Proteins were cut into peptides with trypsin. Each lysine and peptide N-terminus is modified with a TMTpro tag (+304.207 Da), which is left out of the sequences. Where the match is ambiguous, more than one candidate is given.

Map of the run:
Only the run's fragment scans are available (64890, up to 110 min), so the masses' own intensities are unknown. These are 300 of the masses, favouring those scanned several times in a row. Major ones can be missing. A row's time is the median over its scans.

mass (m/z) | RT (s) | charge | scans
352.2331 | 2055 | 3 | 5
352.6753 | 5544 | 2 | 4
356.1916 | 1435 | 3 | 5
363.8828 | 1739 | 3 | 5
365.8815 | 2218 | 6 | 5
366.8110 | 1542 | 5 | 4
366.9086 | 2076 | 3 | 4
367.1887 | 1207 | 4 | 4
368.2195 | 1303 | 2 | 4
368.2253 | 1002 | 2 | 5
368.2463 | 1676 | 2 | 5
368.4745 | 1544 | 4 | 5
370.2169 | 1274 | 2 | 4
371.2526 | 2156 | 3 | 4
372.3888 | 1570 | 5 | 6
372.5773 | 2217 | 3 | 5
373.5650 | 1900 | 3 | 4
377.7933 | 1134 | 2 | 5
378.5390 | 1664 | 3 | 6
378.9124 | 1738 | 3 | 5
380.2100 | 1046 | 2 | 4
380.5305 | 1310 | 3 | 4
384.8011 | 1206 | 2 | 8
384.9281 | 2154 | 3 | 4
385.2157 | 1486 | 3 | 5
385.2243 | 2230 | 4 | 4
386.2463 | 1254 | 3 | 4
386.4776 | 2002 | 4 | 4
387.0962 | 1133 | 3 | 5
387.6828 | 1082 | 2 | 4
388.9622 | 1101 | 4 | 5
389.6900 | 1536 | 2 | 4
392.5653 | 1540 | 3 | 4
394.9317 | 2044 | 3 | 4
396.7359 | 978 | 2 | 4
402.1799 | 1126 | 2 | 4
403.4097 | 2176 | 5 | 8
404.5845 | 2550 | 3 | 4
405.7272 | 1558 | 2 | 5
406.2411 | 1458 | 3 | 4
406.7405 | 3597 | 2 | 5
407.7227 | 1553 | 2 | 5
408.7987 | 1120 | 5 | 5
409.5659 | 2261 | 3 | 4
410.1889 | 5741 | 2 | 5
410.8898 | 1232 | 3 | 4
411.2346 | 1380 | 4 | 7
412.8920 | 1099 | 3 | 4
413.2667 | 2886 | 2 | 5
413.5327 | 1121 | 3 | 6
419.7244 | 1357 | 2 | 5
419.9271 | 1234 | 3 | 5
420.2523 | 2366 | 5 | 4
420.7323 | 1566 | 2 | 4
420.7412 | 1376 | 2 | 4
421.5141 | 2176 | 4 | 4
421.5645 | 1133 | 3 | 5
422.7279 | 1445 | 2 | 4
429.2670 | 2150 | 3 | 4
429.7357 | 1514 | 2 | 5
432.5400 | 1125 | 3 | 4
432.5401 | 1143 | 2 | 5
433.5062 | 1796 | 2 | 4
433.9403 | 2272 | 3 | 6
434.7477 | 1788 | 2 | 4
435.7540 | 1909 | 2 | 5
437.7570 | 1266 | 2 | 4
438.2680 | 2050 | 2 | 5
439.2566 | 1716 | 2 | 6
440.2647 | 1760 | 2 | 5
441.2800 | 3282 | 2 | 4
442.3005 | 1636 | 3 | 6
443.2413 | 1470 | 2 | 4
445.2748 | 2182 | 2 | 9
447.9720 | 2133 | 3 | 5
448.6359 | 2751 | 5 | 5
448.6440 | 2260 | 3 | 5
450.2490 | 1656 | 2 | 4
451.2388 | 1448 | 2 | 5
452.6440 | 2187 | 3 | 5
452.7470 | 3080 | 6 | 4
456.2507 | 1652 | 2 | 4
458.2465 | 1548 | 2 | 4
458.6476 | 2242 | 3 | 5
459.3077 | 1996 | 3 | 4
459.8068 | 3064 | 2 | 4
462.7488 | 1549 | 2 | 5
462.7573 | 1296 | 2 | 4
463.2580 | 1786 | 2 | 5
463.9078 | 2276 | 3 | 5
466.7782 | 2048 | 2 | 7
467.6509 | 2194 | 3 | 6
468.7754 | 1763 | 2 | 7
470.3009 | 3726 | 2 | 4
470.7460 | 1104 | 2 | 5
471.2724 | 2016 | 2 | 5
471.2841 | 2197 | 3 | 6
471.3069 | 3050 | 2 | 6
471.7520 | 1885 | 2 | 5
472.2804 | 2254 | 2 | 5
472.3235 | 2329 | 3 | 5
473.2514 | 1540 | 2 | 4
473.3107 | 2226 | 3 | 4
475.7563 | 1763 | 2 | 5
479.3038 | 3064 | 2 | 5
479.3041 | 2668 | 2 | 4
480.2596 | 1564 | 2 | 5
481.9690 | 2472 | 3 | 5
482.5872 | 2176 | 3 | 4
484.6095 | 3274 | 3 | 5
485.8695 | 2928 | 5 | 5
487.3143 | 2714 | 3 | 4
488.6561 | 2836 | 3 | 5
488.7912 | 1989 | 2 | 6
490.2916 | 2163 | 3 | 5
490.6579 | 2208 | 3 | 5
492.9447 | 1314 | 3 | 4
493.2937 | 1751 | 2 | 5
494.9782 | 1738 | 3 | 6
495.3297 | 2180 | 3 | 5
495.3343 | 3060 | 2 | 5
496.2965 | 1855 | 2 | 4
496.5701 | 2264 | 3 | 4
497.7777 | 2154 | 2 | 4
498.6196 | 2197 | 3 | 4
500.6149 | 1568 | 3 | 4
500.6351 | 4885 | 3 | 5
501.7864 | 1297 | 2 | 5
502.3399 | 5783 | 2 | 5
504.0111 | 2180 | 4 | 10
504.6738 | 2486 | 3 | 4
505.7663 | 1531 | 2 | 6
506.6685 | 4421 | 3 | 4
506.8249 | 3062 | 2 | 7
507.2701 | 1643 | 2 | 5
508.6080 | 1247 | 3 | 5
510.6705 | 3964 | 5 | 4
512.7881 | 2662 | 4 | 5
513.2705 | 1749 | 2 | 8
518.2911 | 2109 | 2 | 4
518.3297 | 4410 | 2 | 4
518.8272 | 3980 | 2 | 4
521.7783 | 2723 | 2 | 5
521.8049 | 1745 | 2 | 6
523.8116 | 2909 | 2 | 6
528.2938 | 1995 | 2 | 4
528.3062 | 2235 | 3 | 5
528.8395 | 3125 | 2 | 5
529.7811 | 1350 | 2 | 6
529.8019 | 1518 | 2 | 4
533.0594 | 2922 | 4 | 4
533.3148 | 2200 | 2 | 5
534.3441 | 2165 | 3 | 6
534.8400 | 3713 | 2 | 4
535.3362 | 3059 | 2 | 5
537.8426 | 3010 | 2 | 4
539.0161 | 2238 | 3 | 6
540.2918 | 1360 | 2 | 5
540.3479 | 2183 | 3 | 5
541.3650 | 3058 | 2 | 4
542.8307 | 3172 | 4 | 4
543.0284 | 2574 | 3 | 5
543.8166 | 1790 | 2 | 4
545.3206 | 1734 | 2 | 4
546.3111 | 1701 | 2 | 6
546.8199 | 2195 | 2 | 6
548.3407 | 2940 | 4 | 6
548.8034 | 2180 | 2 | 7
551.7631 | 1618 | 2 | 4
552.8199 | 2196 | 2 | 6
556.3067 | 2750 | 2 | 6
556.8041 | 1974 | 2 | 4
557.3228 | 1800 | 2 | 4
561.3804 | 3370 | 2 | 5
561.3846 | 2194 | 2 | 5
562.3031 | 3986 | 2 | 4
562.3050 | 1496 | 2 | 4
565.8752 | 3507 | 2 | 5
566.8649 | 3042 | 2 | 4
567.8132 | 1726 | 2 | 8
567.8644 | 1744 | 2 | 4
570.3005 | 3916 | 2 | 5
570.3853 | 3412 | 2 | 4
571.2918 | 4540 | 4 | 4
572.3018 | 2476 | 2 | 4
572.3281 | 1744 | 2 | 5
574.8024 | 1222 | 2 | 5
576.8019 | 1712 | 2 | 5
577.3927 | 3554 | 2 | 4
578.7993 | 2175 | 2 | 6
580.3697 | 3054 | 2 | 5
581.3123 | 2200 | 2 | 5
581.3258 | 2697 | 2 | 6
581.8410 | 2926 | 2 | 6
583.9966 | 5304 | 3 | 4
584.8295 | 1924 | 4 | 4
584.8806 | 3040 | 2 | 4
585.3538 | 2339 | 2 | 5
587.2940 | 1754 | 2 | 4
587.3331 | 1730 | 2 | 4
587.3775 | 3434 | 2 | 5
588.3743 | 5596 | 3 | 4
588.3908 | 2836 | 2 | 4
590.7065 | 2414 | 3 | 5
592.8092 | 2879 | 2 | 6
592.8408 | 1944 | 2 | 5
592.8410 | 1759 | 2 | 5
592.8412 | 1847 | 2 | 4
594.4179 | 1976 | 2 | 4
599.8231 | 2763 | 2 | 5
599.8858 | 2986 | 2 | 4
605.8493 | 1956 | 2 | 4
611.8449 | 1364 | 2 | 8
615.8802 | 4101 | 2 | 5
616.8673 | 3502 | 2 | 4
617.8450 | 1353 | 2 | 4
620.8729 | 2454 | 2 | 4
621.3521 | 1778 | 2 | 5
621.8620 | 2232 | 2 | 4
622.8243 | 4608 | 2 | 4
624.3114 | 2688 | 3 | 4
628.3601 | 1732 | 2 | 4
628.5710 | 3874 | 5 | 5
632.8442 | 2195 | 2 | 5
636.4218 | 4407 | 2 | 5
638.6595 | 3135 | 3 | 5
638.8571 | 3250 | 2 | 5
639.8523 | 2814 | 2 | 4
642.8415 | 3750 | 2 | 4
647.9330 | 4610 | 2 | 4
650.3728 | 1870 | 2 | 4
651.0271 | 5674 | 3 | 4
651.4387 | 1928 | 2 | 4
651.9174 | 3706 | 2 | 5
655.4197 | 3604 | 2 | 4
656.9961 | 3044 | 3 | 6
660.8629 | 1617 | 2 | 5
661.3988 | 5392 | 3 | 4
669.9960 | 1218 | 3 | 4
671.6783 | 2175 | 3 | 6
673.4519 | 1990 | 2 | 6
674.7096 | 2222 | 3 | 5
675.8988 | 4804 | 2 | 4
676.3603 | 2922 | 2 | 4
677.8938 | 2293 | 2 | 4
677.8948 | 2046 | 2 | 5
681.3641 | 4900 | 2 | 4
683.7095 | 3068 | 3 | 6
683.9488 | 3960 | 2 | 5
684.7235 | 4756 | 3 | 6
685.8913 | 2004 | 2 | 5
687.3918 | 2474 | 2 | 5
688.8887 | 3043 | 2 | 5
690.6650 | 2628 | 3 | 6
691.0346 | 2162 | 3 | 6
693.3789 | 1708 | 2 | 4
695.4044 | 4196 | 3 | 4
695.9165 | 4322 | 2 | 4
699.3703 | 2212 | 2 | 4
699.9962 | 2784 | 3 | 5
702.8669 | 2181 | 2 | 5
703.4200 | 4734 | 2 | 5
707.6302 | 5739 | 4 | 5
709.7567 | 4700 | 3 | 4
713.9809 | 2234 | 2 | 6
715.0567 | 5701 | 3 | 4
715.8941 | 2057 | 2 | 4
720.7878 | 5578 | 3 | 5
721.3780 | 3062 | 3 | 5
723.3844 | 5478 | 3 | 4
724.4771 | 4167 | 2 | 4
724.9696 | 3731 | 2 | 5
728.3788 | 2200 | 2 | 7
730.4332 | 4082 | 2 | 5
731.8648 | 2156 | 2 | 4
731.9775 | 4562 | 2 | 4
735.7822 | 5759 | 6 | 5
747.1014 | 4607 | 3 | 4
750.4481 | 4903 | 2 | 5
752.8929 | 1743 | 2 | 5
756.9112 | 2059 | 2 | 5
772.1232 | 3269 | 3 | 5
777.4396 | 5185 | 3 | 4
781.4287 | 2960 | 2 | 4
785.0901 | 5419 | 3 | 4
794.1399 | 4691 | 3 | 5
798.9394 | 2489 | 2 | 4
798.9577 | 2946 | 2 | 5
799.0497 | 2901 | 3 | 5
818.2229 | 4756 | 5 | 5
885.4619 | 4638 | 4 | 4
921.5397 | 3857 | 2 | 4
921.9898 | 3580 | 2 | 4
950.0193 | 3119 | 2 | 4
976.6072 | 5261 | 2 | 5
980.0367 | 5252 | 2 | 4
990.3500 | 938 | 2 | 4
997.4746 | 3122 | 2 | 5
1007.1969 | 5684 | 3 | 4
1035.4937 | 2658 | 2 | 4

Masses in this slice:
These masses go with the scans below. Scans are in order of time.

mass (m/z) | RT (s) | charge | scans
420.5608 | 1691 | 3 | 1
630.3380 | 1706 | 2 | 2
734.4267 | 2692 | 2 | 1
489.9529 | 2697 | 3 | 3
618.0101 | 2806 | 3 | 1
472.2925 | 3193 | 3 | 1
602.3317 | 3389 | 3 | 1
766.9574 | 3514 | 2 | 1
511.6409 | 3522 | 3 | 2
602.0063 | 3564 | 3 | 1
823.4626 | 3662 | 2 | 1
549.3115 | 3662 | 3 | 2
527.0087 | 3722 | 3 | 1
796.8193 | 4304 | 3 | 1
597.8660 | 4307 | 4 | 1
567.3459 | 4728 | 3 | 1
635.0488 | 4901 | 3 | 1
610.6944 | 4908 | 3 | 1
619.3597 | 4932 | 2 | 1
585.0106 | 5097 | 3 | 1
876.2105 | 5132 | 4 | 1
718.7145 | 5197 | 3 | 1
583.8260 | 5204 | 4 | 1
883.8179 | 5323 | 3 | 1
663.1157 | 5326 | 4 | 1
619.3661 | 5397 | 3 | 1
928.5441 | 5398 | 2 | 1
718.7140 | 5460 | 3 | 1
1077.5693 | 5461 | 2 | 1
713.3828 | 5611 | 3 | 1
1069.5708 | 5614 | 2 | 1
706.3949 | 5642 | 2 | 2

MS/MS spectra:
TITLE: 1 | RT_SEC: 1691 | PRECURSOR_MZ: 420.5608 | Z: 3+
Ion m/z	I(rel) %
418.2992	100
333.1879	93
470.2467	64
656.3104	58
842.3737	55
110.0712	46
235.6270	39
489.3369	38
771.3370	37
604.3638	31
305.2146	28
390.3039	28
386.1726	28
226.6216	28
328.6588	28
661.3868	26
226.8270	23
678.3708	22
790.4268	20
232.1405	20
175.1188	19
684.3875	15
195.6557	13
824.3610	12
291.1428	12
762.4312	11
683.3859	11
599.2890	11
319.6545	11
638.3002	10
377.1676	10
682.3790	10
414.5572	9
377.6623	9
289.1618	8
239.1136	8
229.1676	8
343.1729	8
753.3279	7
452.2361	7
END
Peptide: IAN[Deamidated]GEHTGR
Certainty: 99%
Fragment annotation:
m/z 418.30: b1
m/z 333.19: y3
m/z 470.25: y4
m/z 656.31: y6
m/z 842.37: y8
m/z 110.07: immonium H
m/z 235.63: y4^2
m/z 489.34: b2
m/z 771.34: y7
m/z 604.36: b3
m/z 305.21: tag ion
m/z 390.30: a1
m/z 386.17: y7^2
m/z 226.62: y4-18^2
m/z 328.66: y6^2
m/z 661.39: b4
m/z 790.43: b5
m/z 232.14: y2
m/z 175.12: y1
m/z 824.36: y8-18
m/z 291.14: y5-18^2
m/z 762.43: a5
m/z 599.29: y5
m/z 319.65: y6-18^2
m/z 638.30: y6-18
m/z 377.17: y7-18^2
m/z 414.56: precursor-18^3
m/z 377.66: y7-17^2
m/z 239.11: int(HT)
m/z 753.33: y7-18
m/z 452.24: y4-18

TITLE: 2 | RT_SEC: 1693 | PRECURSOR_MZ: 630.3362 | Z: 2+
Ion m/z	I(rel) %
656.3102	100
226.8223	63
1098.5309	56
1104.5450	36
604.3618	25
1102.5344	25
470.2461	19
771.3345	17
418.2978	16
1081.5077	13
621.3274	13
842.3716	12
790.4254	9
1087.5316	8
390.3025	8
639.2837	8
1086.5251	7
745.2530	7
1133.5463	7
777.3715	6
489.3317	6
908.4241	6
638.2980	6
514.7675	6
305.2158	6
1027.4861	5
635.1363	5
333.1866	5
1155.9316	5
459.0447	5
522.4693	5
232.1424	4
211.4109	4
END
Same neutral mass as scan 1, in a different charge state and at about the same time. Shared peaks include scan 1's b3, b5, y2, y3, y4, y6, y7 and y8.
Peptide: IAN[Deamidated]GEHTGR
Certainty: 99%
Fragment annotation:
m/z 656.31: y6
m/z 604.36: b3
m/z 470.25: y4
m/z 771.33: y7
m/z 418.30: b1
m/z 621.33: precursor-18^2
m/z 842.37: y8
m/z 790.43: b5
m/z 390.30: a1
m/z 639.28: y6-17
m/z 489.33: b2
m/z 638.30: y6-18
m/z 514.77: b7^2
m/z 305.22: tag ion
m/z 333.19: y3
m/z 232.14: y2

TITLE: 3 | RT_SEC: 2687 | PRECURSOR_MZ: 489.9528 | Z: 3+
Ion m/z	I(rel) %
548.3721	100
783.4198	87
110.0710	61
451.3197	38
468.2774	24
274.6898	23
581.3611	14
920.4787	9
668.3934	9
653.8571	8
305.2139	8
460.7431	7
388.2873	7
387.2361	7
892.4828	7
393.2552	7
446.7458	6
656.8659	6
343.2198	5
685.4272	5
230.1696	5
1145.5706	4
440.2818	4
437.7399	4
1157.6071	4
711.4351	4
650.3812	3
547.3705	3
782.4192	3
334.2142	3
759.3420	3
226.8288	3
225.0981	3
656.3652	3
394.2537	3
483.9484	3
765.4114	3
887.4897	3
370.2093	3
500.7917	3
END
Peptide: YLSDHPK
Certainty: 99%
Fragment annotation:
m/z 548.37: y2
m/z 783.42: b4
m/z 110.07: immonium H
m/z 451.32: y1
m/z 468.28: b1
m/z 274.69: y2^2
m/z 581.36: b2
m/z 920.48: b5
m/z 668.39: b3
m/z 305.21: tag ion
m/z 460.74: b5^2
m/z 892.48: a5
m/z 343.22: y3^2
m/z 685.43: y3
m/z 440.28: a1
m/z 650.38: b3-18
m/z 483.95: precursor-18^3
m/z 765.41: b4-18
m/z 887.49: y5
m/z 500.79: y6^2

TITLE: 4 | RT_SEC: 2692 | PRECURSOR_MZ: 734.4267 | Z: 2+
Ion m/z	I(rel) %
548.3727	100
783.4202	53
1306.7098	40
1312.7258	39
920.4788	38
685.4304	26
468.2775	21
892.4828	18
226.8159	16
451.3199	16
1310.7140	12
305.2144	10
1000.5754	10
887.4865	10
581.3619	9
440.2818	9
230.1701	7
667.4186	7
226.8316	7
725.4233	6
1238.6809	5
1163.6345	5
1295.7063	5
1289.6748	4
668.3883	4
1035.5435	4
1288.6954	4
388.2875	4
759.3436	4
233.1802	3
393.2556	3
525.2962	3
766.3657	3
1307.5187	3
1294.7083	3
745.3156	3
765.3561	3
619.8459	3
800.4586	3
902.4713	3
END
Same neutral mass as scan 3, in a different charge state and at about the same time. Shared peaks include scan 3's b2, b3, b4, b5, y1, y2, y3 and y5.
Peptide: YLSDHPK
Certainty: 99%
Fragment annotation:
m/z 548.37: y2
m/z 783.42: b4
m/z 920.48: b5
m/z 685.43: y3
m/z 468.28: b1
m/z 892.48: a5
m/z 451.32: y1
m/z 305.21: tag ion
m/z 1000.58: y6
m/z 887.49: y5
m/z 581.36: b2
m/z 440.28: a1
m/z 667.42: y3-18
m/z 725.42: precursor-18^2
m/z 668.39: b3
m/z 800.46: y4
m/z 902.47: b5-18

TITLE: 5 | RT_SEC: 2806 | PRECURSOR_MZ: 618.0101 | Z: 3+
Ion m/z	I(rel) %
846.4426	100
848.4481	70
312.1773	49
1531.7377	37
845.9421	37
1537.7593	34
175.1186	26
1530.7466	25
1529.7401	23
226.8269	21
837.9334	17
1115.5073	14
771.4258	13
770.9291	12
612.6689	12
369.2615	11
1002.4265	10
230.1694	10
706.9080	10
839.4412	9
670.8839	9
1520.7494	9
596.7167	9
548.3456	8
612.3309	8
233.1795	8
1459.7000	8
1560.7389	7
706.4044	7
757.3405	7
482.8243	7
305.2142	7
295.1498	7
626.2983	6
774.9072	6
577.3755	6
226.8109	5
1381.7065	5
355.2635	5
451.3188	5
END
Peptide: KLNMMNAEHR
Certainty: 99%
Fragment annotation:
m/z 312.18: y2
m/z 175.12: y1
m/z 1115.51: y9
m/z 771.43: b8^2 iso1
m/z 770.93: b8^2
m/z 612.67: precursor-17^3 iso1
m/z 369.26: b1^2
m/z 1002.43: y8
m/z 706.91: b7^2 iso1
m/z 670.88: b6^2
m/z 548.35: b4^2
m/z 612.33: precursor-17^3
m/z 706.40: b7^2
m/z 757.34: y6
m/z 482.82: b3^2
m/z 305.21: tag ion
m/z 295.15: y2-17
m/z 626.30: y5

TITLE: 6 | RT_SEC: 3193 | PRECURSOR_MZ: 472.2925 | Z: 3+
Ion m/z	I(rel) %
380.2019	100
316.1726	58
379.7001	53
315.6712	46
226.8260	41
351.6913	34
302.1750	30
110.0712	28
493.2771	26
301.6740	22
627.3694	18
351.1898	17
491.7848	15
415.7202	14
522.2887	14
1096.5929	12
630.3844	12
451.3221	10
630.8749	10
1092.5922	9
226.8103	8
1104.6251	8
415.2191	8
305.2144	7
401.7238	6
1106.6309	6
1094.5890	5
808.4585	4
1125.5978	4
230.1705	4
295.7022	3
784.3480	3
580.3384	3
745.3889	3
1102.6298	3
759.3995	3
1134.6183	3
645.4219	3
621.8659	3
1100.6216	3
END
Peptide: no confident match

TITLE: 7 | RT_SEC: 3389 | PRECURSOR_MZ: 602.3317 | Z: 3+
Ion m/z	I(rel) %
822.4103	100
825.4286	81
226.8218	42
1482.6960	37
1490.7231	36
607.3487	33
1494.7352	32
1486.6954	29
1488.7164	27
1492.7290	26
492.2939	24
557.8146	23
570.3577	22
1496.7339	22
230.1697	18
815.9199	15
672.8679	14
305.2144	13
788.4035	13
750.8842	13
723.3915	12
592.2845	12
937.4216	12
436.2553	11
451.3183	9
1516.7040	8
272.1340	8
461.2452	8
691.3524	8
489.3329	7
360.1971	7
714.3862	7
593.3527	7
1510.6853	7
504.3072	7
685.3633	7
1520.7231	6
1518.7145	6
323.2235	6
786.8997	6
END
Peptide: MKDMVMTANR
Certainty: 99%
Fragment annotation:
m/z 607.35: b5^2
m/z 492.29: b3^2
m/z 557.81: b4^2
m/z 672.87: b6^2
m/z 305.21: tag ion
m/z 723.39: b7^2
m/z 592.28: y5
m/z 937.42: y8
m/z 436.26: b1
m/z 272.13: y2-17
m/z 461.25: y4
m/z 691.35: y6
m/z 360.20: y3
m/z 714.39: b7-18^2
m/z 685.36: y9^2

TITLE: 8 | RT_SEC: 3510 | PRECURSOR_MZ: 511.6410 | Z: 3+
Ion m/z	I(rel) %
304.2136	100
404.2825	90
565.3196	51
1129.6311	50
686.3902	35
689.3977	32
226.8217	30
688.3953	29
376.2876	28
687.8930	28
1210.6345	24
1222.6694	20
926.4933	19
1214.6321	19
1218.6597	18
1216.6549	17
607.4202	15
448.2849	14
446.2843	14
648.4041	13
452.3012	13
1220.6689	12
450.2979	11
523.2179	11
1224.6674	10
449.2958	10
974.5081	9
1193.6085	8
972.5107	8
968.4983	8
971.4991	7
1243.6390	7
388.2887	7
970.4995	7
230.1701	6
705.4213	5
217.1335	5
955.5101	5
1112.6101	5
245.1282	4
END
Peptide: VPFYDKR
Certainty: 90%
Fragment annotation:
m/z 304.21: y2^2
m/z 404.28: b1
m/z 565.32: y6^2
m/z 1129.63: y6
m/z 376.29: a1
m/z 926.49: b5
m/z 607.42: y2
m/z 648.40: b3
m/z 523.22: int(PFYD)
m/z 705.42: y3-17
m/z 217.13: int(PF-28)
m/z 1112.61: y6-17
m/z 245.13: int(PF)

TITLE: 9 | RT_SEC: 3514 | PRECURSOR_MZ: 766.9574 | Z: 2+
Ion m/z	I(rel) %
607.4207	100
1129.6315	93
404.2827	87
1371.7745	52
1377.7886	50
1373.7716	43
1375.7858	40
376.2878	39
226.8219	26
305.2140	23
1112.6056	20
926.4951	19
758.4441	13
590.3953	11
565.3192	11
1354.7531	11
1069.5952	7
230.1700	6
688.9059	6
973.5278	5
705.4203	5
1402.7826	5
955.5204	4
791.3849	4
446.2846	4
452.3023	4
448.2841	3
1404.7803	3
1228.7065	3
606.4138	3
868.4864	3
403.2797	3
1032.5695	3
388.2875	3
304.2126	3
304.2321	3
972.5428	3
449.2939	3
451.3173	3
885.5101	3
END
Same neutral mass as scan 8, at another charge and at about the same time. Recurring here: scan 8's b1, b5, y2, y6 and y6^2.
Peptide: VPFYDKR
Certainty: 90%
Fragment annotation:
m/z 607.42: y2
m/z 1129.63: y6
m/z 404.28: b1
m/z 376.29: a1
m/z 305.21: tag ion
m/z 1112.61: y6-17
m/z 926.50: b5
m/z 758.44: precursor-17^2
m/z 590.40: y2-17
m/z 565.32: y6^2
m/z 705.42: y3-17
m/z 955.52: int(PFYDK)
m/z 868.49: y4-17
m/z 1032.57: y5
m/z 885.51: y4

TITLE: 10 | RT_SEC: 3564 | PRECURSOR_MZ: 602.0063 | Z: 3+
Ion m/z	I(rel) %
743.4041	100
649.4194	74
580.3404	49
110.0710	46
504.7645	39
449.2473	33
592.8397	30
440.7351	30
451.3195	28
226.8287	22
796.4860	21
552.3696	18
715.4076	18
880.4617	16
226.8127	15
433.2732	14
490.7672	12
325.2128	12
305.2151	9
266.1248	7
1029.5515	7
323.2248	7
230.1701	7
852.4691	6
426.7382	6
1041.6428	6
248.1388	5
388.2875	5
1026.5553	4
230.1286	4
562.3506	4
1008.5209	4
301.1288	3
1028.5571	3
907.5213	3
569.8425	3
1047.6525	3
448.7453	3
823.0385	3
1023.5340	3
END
Peptide: GAFYHQFPTK
Certainty: 99%
Fragment annotation:
m/z 743.40: b4
m/z 649.42: y3
m/z 580.34: b3
m/z 110.07: immonium H
m/z 504.76: b6^2
m/z 440.74: b5^2
m/z 451.32: y1
m/z 796.49: y4
m/z 552.37: y2
m/z 715.41: a4
m/z 880.46: b5
m/z 433.27: b2
m/z 325.21: y3^2
m/z 305.22: tag ion
m/z 266.12: int(HQ)
m/z 852.47: a5
m/z 1008.52: b6
m/z 301.13: int(YH)
m/z 907.52: y5-17

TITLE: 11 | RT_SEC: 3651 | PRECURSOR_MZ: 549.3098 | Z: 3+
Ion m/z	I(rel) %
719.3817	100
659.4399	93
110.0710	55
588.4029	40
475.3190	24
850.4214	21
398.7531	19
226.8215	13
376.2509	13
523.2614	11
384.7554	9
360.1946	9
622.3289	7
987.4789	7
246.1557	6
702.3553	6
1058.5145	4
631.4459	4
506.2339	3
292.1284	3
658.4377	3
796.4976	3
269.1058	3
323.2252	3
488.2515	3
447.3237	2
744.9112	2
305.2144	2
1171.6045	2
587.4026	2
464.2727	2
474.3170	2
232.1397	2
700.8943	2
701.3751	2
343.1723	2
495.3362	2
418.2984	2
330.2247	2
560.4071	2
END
Peptide: AVLAHMPVYQGR
Certainty: 99%
Fragment annotation:
m/z 719.38: y6
m/z 659.44: b4
m/z 110.07: immonium H
m/z 588.40: b3
m/z 475.32: b2
m/z 850.42: y7
m/z 398.75: b5^2
m/z 376.25: b1
m/z 523.26: y4
m/z 360.19: y3
m/z 622.33: y5
m/z 987.48: y8
m/z 702.36: y6-17
m/z 1058.51: y9
m/z 631.45: a4
m/z 506.23: y4-17
m/z 292.13: int(YQ)
m/z 796.50: b5
m/z 269.11: int(HM)
m/z 488.25: int(PVYQ)
m/z 447.32: a2
m/z 305.21: tag ion
m/z 1171.60: y10
m/z 464.27: b6^2
m/z 232.14: y2
m/z 343.17: y3-17
m/z 560.41: a3

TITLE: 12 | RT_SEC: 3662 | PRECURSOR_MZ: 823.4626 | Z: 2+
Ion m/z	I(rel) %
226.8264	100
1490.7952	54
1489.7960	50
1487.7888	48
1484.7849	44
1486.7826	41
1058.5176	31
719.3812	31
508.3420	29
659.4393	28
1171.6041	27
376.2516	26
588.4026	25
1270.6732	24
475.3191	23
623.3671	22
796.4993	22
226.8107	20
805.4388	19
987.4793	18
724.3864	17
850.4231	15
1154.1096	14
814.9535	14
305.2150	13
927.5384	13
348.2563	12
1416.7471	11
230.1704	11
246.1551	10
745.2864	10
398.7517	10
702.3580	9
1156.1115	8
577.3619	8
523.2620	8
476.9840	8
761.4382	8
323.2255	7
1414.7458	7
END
Same neutral mass as scan 11, in a different charge state and at about the same time. Recurring here: scan 11's b4, b5, y4, y6, y7, y8, y9 and y10.
Peptide: AVLAHMPVYQGR
Certainty: 99%
Fragment annotation:
m/z 1058.52: y9
m/z 719.38: y6
m/z 659.44: b4
m/z 1171.60: y10
m/z 376.25: b1
m/z 588.40: b3
m/z 1270.67: y11
m/z 475.32: b2
m/z 796.50: b5
m/z 987.48: y8
m/z 850.42: y7
m/z 814.95: precursor-17^2
m/z 305.22: tag ion
m/z 927.54: b6
m/z 348.26: a1
m/z 702.36: y6-17
m/z 523.26: y4

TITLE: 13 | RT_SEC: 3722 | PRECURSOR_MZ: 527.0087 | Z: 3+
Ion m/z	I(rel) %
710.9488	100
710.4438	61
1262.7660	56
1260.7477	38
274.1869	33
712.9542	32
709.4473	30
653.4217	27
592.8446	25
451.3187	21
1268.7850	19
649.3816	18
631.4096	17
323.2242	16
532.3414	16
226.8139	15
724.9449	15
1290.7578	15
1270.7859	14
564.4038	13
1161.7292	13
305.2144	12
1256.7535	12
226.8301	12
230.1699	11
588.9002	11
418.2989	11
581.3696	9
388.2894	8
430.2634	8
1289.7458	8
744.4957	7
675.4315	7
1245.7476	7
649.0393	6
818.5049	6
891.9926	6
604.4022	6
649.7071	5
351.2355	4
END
Peptide: INVIKEVR
Certainty: 98%
Fragment annotation:
m/z 274.19: y2
m/z 653.42: b6^2
m/z 631.41: b3
m/z 532.34: b2
m/z 1161.73: y7
m/z 305.21: tag ion
m/z 588.90: b5^2
m/z 418.30: b1
m/z 581.37: y7^2
m/z 744.50: b4
m/z 675.43: int(IKE)
m/z 818.50: y4-17

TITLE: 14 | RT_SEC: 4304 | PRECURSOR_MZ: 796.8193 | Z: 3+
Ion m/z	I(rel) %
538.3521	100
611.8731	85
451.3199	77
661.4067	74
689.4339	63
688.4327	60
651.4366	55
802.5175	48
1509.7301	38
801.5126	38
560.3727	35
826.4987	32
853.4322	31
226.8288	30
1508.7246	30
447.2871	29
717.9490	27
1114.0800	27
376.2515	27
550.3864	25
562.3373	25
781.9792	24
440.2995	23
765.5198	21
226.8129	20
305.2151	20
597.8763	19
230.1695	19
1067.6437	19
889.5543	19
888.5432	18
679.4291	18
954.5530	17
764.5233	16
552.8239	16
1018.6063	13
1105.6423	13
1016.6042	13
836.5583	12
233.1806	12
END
Peptide: KNAGSGVVLQFEVK
Certainty: 99%
Fragment annotation:
m/z 611.87: b7^2
m/z 451.32: y1
m/z 661.41: b8^2
m/z 826.50: y4
m/z 717.95: b9^2
m/z 550.39: y2
m/z 562.34: b6^2
m/z 781.98: b10^2
m/z 305.22: tag ion
m/z 1067.64: y6
m/z 679.43: y3
m/z 954.55: y5

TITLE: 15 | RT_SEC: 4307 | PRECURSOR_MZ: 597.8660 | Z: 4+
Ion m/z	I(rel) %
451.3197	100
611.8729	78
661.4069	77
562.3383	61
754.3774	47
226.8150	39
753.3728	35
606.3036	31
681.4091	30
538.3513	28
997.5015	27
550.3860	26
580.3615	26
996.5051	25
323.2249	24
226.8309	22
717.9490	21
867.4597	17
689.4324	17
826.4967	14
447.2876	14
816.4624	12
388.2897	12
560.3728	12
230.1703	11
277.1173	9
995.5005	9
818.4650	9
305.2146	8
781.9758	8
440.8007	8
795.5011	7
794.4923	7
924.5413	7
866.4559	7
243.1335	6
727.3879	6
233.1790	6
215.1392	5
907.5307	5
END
Same neutral mass as scan 14, at another charge and at about the same time. Shared peaks include scan 14's b6^2, b7^2, b8^2, b9^2, b10^2, y1, y2 and y4.
Peptide: KNAGSGVVLQFEVK
Certainty: 99%
Fragment annotation:
m/z 451.32: y1
m/z 611.87: b7^2
m/z 661.41: b8^2
m/z 562.34: b6^2
m/z 550.39: y2
m/z 717.95: b9^2
m/z 826.50: y4
m/z 277.12: int(FE)
m/z 305.21: tag ion
m/z 781.98: b10^2

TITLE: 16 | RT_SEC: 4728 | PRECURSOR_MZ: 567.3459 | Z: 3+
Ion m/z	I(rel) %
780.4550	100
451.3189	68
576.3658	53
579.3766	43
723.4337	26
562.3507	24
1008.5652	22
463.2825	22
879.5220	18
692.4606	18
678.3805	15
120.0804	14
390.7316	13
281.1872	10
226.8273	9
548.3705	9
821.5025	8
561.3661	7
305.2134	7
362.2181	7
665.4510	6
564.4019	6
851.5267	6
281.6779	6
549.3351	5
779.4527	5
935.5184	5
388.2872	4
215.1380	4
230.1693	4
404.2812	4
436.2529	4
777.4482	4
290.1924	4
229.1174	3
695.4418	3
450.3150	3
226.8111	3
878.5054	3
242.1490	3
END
Peptide: GTIFGVEIQK
Certainty: 99%
Fragment annotation:
m/z 780.46: b5
m/z 451.32: y1
m/z 576.37: b3
m/z 579.38: y2
m/z 723.43: b4
m/z 562.35: y2-17
m/z 1008.57: b7
m/z 463.28: b2
m/z 879.52: b6
m/z 692.46: y3
m/z 120.08: immonium F
m/z 548.37: a3
m/z 821.50: y4
m/z 561.37: y2-18
m/z 305.21: tag ion
m/z 851.53: a6
m/z 281.68: y2-17^2
m/z 215.14: int(TI)
m/z 290.19: y2^2
m/z 229.12: int(VE)
m/z 695.44: a4
m/z 242.15: int(IQ)

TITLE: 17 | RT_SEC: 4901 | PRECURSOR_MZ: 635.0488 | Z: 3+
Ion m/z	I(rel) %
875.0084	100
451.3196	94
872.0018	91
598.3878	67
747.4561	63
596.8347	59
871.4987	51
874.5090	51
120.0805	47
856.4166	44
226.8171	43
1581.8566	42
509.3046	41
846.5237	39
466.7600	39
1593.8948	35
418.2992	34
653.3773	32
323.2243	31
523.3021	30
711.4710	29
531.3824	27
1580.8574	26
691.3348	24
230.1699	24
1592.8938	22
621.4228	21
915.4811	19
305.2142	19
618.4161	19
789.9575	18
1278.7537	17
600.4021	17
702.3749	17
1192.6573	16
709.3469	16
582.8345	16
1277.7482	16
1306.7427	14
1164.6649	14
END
Peptide: EREVNLFLFK
Certainty: 99%
Fragment annotation:
m/z 451.32: y1
m/z 598.39: y2
m/z 596.83: b7^2
m/z 120.08: immonium F
m/z 466.76: b5^2
m/z 653.38: b8^2
m/z 523.30: b6^2
m/z 711.47: y3
m/z 915.48: b5-17
m/z 305.21: tag ion
m/z 702.37: b3-17
m/z 1192.66: b7
m/z 1164.66: a7

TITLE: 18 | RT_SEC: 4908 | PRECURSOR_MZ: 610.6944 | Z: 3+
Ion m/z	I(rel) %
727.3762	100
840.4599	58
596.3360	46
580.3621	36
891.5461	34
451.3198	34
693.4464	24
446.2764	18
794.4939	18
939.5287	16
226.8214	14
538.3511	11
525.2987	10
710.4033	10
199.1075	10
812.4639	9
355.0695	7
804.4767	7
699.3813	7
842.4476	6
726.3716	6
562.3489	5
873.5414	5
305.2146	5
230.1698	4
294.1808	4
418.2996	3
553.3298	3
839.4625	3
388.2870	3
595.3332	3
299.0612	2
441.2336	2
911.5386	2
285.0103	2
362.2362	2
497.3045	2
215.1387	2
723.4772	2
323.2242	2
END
Peptide: GYAMIVPTLEK
Certainty: 99%
Fragment annotation:
m/z 727.38: b4
m/z 840.46: b5
m/z 596.34: b3
m/z 580.36: y2
m/z 891.55: y5
m/z 451.32: y1
m/z 693.45: y3
m/z 446.28: y5^2
m/z 794.49: y4
m/z 939.53: b6
m/z 525.30: b2
m/z 199.11: int(PT)
m/z 812.46: a5
m/z 699.38: a4
m/z 562.35: y2-18
m/z 873.54: y5-18
m/z 305.21: tag ion
m/z 441.23: int(PTLE)
m/z 911.54: a6
m/z 362.24: b1
m/z 497.30: a2
m/z 215.14: int(TL)

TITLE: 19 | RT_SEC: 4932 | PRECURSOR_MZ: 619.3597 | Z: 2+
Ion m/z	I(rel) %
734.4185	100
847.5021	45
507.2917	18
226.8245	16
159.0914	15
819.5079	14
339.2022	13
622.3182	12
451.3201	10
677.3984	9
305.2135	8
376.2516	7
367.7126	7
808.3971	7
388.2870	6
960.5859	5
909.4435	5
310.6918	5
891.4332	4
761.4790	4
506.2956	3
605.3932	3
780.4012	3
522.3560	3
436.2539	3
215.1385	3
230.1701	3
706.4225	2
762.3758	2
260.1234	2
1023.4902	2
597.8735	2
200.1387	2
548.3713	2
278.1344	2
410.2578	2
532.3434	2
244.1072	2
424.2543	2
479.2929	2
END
Peptide: AMIGGILTAS
Certainty: 90%
Fragment annotation:
m/z 734.42: b5
m/z 847.50: b6
m/z 507.29: b2
m/z 819.51: a6
m/z 677.40: b4
m/z 305.21: tag ion
m/z 376.25: b1
m/z 960.59: b7
m/z 215.14: int(LT)
m/z 706.42: a5
m/z 260.12: y3-18
m/z 278.13: y3
m/z 479.29: a2

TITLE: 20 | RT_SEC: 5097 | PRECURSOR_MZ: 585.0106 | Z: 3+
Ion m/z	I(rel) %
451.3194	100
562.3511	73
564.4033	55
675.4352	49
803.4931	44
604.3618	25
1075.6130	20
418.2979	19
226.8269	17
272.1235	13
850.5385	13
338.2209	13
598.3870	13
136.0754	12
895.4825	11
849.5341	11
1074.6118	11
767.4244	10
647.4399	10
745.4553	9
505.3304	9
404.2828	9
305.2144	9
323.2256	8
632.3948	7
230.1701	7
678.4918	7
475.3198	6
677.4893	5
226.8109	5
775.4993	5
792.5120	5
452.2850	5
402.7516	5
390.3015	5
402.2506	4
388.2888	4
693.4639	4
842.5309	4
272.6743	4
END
Peptide: VAEYQIFFK
Certainty: 99%
Fragment annotation:
m/z 451.32: y1
m/z 604.36: b3
m/z 598.39: y2
m/z 136.08: immonium Y
m/z 895.48: b5
m/z 767.42: b4
m/z 745.46: y3
m/z 404.28: b1
m/z 305.21: tag ion
m/z 475.32: b2

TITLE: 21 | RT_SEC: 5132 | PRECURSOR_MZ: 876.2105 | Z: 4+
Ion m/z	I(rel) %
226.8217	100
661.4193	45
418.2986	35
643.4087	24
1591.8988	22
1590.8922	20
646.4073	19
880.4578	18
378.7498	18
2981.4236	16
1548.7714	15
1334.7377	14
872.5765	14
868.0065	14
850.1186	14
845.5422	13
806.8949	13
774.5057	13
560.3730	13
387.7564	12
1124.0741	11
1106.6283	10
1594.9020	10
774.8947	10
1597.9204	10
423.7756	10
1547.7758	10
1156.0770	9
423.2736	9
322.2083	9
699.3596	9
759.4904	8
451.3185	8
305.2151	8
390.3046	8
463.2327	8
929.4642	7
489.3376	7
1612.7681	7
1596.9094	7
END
Peptide: IAATLASTGTPAFFVHPAEALHGDLGM[Oxidation]IESR at M+1
Certainty: 45%
Competing matches: IAATLASTGTPAFFVH[Oxidation]PAEALHGDLGMIESR at M+1, probability 5%; IAATLASTGTPAFFVHPAEALH[Oxidation]GDLGMIESR at M+1, probability 5%; something else, probability 45%
The peaks do not settle the modification site.
Fragment annotation for the first candidate:
m/z 661.42: b4
m/z 418.30: b1
m/z 643.41: b4-18
m/z 1548.77: y15-64 iso1
m/z 845.54: b6
m/z 774.51: b5
m/z 560.37: b3
m/z 1547.78: y15-64
m/z 699.36: int(PAFFVH)
m/z 305.22: tag ion
m/z 390.30: a1
m/z 463.23: int(PAFF)
m/z 929.46: y9-64
m/z 489.34: b2

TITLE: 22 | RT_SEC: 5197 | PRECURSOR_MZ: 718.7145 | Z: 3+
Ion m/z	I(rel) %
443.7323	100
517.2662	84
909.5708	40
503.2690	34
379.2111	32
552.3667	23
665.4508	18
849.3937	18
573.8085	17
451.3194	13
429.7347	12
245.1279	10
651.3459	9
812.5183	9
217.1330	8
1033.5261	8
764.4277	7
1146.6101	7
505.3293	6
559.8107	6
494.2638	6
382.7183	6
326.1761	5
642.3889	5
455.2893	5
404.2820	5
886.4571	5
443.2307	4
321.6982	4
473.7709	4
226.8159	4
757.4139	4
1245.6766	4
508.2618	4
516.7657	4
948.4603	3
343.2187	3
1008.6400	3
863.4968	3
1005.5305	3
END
Peptide: M[Oxidation]AQLVTELVPTMDMVR
Certainty: 90%
Fragment annotation:
m/z 849.39: y7
m/z 651.35: b3
m/z 764.43: b4
m/z 948.46: y8
m/z 863.50: b5
Another precursor seems to contribute: VTHDEFLVPFLTK (3+), giving y1 451.32, b2 505.33, y2 552.37, b3 642.39, y3 665.45, b4 757.41, y4 812.52, b5 886.46, y5 909.57, y6 1008.64, b6 1033.53, b7 1146.61, b8 1245.68

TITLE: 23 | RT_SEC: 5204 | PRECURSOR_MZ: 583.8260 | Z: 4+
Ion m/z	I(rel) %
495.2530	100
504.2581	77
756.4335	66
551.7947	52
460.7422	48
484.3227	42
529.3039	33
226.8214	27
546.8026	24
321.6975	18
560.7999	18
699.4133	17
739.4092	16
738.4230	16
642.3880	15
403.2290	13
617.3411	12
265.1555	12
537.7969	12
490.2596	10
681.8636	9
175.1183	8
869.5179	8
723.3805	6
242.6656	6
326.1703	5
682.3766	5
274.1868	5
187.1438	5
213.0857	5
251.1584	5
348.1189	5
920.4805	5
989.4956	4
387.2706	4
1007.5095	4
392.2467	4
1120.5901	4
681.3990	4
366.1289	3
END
Peptide: SHIYDSILETIGNTPIVR
Certainty: 99%
Fragment annotation:
m/z 495.25: b6-18^2
m/z 504.26: b6^2
m/z 756.43: y7
m/z 551.79: b7-18^2
m/z 460.74: b5^2
m/z 484.32: y4
m/z 529.30: b2
m/z 321.70: b3^2
m/z 560.80: b7^2
m/z 699.41: y6
m/z 739.41: y7-17
m/z 738.42: y7-18
m/z 642.39: b3
m/z 403.23: b4^2
m/z 617.34: b8^2
m/z 265.16: b2^2
m/z 681.86: b9^2
m/z 175.12: y1
m/z 869.52: y8
m/z 723.38: b10-18^2
m/z 242.67: y4^2
m/z 274.19: y2
m/z 348.12: int(YDS-18)
m/z 920.48: b5
m/z 989.50: b6-18
m/z 387.27: y3
m/z 1007.51: b6
m/z 392.25: b1
m/z 1120.59: b7
m/z 681.40: y6-18
m/z 366.13: int(YDS)

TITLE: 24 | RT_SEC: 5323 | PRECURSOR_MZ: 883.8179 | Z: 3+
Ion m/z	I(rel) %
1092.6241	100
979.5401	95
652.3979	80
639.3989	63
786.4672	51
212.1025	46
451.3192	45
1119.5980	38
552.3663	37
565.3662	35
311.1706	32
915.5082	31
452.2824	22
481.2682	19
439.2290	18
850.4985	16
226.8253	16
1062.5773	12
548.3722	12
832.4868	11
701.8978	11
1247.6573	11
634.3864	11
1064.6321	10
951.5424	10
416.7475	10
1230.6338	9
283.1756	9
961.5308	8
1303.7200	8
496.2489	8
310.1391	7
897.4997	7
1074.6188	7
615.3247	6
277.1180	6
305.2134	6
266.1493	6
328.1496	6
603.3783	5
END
Peptide: FLSPTELPNVQGFEFSTK
Certainty: 99%
Fragment annotation:
m/z 1092.62: b7
m/z 979.54: b6
m/z 652.40: b3
m/z 639.40: y3
m/z 786.47: y4
m/z 212.10: int(PN)
m/z 451.32: y1
m/z 1119.60: y7
m/z 552.37: y2
m/z 565.37: b2
m/z 311.17: int(PNV)
m/z 915.51: y5
m/z 452.28: b1
m/z 439.23: int(PNVQ)
m/z 850.50: b5
m/z 1062.58: y6
m/z 832.49: b5-18
m/z 1247.66: y8
m/z 634.39: b3-18
m/z 1064.63: a7
m/z 951.54: a6
m/z 1230.63: y8-17
m/z 961.53: b6-18
m/z 1303.72: b9
m/z 496.25: int(PNVQG)
m/z 310.14: int(PTE-18)
m/z 897.50: y5-18
m/z 1074.62: b7-18
m/z 615.32: y8-18^2
m/z 277.12: int(FE)
m/z 305.21: tag ion
m/z 328.15: int(PTE)

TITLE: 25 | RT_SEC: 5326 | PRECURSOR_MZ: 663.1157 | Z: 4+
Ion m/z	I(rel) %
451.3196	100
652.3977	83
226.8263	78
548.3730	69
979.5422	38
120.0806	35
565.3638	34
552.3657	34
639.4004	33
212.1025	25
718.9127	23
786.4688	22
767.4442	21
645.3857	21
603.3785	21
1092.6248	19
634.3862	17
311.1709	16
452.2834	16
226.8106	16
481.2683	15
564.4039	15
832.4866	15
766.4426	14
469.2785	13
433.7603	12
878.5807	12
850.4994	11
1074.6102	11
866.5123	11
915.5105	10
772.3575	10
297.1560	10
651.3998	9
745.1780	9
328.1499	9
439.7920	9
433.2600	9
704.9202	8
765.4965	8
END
Same neutral mass as scan 24, at another charge and at about the same time. The peaks in common include that scan's b5, b6, b7, y1, y2, y3, y4 and y5.
Peptide: FLSPTELPNVQGFEFSTK
Certainty: 99%
Fragment annotation:
m/z 451.32: y1
m/z 652.40: b3
m/z 979.54: b6
m/z 120.08: immonium F
m/z 565.36: b2
m/z 552.37: y2
m/z 639.40: y3
m/z 212.10: int(PN)
m/z 786.47: y4
m/z 1092.62: b7
m/z 634.39: b3-18
m/z 311.17: int(PNV)
m/z 452.28: b1
m/z 832.49: b5-18
m/z 850.50: b5
m/z 1074.61: b7-18
m/z 915.51: y5
m/z 328.15: int(PTE)

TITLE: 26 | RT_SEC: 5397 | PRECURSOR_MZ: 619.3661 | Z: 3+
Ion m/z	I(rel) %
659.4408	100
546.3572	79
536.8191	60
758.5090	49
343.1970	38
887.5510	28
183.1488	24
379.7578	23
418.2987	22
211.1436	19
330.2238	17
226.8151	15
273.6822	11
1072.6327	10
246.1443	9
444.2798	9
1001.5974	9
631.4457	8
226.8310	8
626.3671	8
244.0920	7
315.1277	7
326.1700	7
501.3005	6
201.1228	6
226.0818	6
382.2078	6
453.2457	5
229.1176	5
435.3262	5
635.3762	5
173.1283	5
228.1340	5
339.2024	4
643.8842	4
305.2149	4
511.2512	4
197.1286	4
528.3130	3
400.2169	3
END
Peptide: LQLVENALTVQPLN
Certainty: 99%
Fragment annotation:
m/z 659.44: b3
m/z 546.36: b2
m/z 758.51: b4
m/z 343.20: y3
m/z 887.55: b5
m/z 183.15: int(PL-28)
m/z 418.30: b1
m/z 211.14: int(PL)
m/z 1072.63: b7
m/z 246.14: y2
m/z 1001.60: b6
m/z 631.45: a3
m/z 244.09: int(EN)
m/z 315.13: int(ENA)
m/z 326.17: y3-17
m/z 201.12: int(TV)
m/z 226.08: int(EN-18)
m/z 453.25: y4-18
m/z 229.12: y2-17
m/z 173.13: int(TV-28)
m/z 228.13: y2-18
m/z 339.20: int(QPL)
m/z 305.21: tag ion
m/z 400.22: int(NALT)

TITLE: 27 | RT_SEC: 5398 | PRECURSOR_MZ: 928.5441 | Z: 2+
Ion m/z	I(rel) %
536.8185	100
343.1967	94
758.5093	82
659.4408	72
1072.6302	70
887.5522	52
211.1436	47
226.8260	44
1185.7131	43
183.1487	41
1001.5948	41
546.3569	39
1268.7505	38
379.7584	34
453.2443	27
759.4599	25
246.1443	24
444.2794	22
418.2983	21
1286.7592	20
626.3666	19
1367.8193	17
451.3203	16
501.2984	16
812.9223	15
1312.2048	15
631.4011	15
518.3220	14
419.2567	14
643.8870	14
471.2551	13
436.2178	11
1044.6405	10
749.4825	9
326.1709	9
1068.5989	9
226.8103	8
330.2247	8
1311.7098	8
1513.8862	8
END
The same neutral mass as scan 26, at another charge and at about the same time. Recurring here: that scan's b2, b3, b4, b5, b6, b7, y2 and y3.
Peptide: LQLVENALTVQPLN
Certainty: 99%
Fragment annotation:
m/z 343.20: y3
m/z 758.51: b4
m/z 659.44: b3
m/z 1072.63: b7
m/z 887.55: b5
m/z 211.14: int(PL)
m/z 1185.71: b8
m/z 183.15: int(PL-28)
m/z 1001.59: b6
m/z 546.36: b2
m/z 1268.75: b9-18
m/z 453.24: y4-18
m/z 246.14: y2
m/z 418.30: b1
m/z 1286.76: b9
m/z 1367.82: b10-18
m/z 471.26: y4
m/z 1044.64: a7
m/z 326.17: y3-17
m/z 1513.89: b11

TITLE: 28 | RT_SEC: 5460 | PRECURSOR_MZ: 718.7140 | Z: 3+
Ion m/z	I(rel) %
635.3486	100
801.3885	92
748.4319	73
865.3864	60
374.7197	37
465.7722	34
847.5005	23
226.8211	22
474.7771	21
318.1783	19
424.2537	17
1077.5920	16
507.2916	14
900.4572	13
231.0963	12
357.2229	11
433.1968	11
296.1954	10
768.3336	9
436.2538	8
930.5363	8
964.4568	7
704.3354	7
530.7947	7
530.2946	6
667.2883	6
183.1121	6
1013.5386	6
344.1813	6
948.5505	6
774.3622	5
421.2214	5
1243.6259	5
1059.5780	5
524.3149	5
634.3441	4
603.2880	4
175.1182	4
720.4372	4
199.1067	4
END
Peptide: MAQLVTELVPTMDM[Oxidation]VR
Certainty: 98%
Fragment annotation:
m/z 635.35: b3
m/z 801.39: y7-64
m/z 748.43: b4
m/z 865.39: y7
m/z 847.50: b5
m/z 1077.59: b7
m/z 507.29: b2
m/z 900.46: y8-64
m/z 231.10: int(TE)
m/z 357.22: y3-64
m/z 433.20: y7^2
m/z 768.33: y6
m/z 436.25: b1
m/z 930.54: b6-18
m/z 964.46: y8
m/z 704.34: y6-64
m/z 667.29: y5
m/z 1013.54: y9-64
m/z 344.18: int(TEL)
m/z 948.55: b6
m/z 421.22: y3
m/z 1243.63: y11-64
m/z 1059.58: b7-18
m/z 603.29: y5-64
m/z 175.12: y1
m/z 720.44: a4
m/z 199.11: int(PT)

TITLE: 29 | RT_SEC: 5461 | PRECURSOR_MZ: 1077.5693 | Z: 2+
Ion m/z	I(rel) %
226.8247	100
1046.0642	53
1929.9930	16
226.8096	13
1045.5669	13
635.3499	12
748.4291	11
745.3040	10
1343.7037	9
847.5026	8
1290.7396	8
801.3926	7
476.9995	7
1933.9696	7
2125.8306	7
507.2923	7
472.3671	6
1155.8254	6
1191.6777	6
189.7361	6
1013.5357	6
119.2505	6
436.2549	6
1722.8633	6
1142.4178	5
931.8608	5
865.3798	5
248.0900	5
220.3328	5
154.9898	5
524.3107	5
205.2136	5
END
Same neutral mass as scan 28, in a different charge state and at about the same time. Shared peaks include scan 28's b1, b2, b3, b4 and b5.
Peptide: MAQLVTELVPTMDM[Oxidation]VR
Certainty: 55%
Competing matches: MAQLVTELVPTM[Oxidation]DMVR, probability 35%
The peaks do not settle the modification site.
Fragment annotation for the first candidate:
m/z 1045.57: precursor-64^2
m/z 635.35: b3
m/z 748.43: b4
m/z 847.50: b5
m/z 801.39: y7-64
m/z 507.29: b2
m/z 436.25: b1

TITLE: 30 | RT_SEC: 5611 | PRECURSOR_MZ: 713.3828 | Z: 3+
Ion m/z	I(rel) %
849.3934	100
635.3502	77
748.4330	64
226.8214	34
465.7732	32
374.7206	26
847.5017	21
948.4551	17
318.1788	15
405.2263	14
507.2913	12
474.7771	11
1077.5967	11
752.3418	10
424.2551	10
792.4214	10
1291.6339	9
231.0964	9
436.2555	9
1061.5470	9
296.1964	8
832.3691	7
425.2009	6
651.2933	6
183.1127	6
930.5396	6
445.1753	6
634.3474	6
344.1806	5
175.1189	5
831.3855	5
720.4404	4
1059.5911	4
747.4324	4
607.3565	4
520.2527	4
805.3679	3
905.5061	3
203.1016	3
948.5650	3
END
Against scan 28, this peptide measures about 15.99 Da lighter. Shared peaks include scan 28's b1, b2, b3, b4, b5, b7 and y1. Shifted by that mass, divided by the ion's charge: scan 28's y3 to 405.23, y5 to 651.29, y6 to 752.34, y7 to 849.39, y7^2 to 425.20.
Peptide: MAQLVTELVPTMDMVR
Certainty: 99%
Fragment annotation:
m/z 849.39: y7
m/z 635.35: b3
m/z 748.43: b4
m/z 847.50: b5
m/z 948.46: y8
m/z 405.23: y3
m/z 507.29: b2
m/z 1077.60: b7
m/z 752.34: y6
m/z 1291.63: y11
m/z 231.10: int(TE)
m/z 436.26: b1
m/z 1061.55: y9
m/z 832.37: y7-17
m/z 425.20: y7^2
m/z 651.29: y5
m/z 930.54: b6-18
m/z 445.18: int(PTMD)
m/z 344.18: int(TEL)
m/z 175.12: y1
m/z 831.39: y7-18
m/z 720.44: a4
m/z 1059.59: b7-18
m/z 607.36: a3
m/z 520.25: y4
m/z 203.10: int(TE-28)

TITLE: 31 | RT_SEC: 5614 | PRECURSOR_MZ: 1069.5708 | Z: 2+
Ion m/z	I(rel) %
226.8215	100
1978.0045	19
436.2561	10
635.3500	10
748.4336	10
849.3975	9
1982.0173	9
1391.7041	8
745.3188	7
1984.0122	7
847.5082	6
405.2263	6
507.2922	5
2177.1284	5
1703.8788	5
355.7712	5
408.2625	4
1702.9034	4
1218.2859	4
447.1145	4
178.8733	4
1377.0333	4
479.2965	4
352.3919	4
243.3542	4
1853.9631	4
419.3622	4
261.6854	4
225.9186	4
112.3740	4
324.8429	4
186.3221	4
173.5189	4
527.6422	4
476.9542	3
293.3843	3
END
The same neutral mass as scan 30, in a different charge state and at about the same time. Recurring here: scan 30's b1, b2, b3, b4, b5, y3 and y7.
Peptide: MAQLVTELVPTMDMVR
Certainty: 90%
Fragment annotation:
m/z 436.26: b1
m/z 635.35: b3
m/z 748.43: b4
m/z 849.40: y7
m/z 847.51: b5
m/z 405.23: y3
m/z 507.29: b2
m/z 408.26: a1
m/z 1702.90: y15
m/z 479.30: a2

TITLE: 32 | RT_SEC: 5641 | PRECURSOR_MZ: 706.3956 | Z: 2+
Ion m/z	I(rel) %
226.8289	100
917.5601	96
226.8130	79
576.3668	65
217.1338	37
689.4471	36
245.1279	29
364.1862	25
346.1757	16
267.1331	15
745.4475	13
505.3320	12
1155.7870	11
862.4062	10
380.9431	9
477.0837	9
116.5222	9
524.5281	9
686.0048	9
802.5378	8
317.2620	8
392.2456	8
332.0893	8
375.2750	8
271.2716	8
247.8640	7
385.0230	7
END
Peptide: no reliable match

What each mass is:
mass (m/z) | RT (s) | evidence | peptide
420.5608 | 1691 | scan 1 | IAN[Deamidated]GEHTGR
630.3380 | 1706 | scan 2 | IAN[Deamidated]GEHTGR
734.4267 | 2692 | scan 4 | YLSDHPK
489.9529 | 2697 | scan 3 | YLSDHPK
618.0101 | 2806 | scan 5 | KLNMMNAEHR
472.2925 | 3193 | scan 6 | unlabelled
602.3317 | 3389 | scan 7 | MKDMVMTANR
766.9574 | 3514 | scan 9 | VPFYDKR
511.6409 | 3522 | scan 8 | VPFYDKR
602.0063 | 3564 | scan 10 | GAFYHQFPTK
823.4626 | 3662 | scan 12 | AVLAHMPVYQGR
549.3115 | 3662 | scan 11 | AVLAHMPVYQGR
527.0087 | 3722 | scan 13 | INVIKEVR
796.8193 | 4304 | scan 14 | KNAGSGVVLQFEVK
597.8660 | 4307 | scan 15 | KNAGSGVVLQFEVK
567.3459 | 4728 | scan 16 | GTIFGVEIQK
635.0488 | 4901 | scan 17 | EREVNLFLFK
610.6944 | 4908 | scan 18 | GYAMIVPTLEK
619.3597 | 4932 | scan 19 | AMIGGILTAS
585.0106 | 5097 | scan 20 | VAEYQIFFK
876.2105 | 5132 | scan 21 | IAATLASTGTPAFFVHPAEALHGDLGM[Oxidation]IESR at M+1 (only a guess)
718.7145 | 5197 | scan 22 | M[Oxidation]AQLVTELVPTMDMVR
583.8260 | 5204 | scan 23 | SHIYDSILETIGNTPIVR
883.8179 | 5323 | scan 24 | FLSPTELPNVQGFEFSTK
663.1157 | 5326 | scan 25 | FLSPTELPNVQGFEFSTK
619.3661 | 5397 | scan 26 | LQLVENALTVQPLN
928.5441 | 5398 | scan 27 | LQLVENALTVQPLN
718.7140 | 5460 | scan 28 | MAQLVTELVPTMDM[Oxidation]VR
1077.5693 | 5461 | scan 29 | MAQLVTELVPTMDM[Oxidation]VR (site uncertain)
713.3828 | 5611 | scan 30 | MAQLVTELVPTMDMVR
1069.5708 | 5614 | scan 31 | MAQLVTELVPTMDMVR
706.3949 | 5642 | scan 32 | unlabelled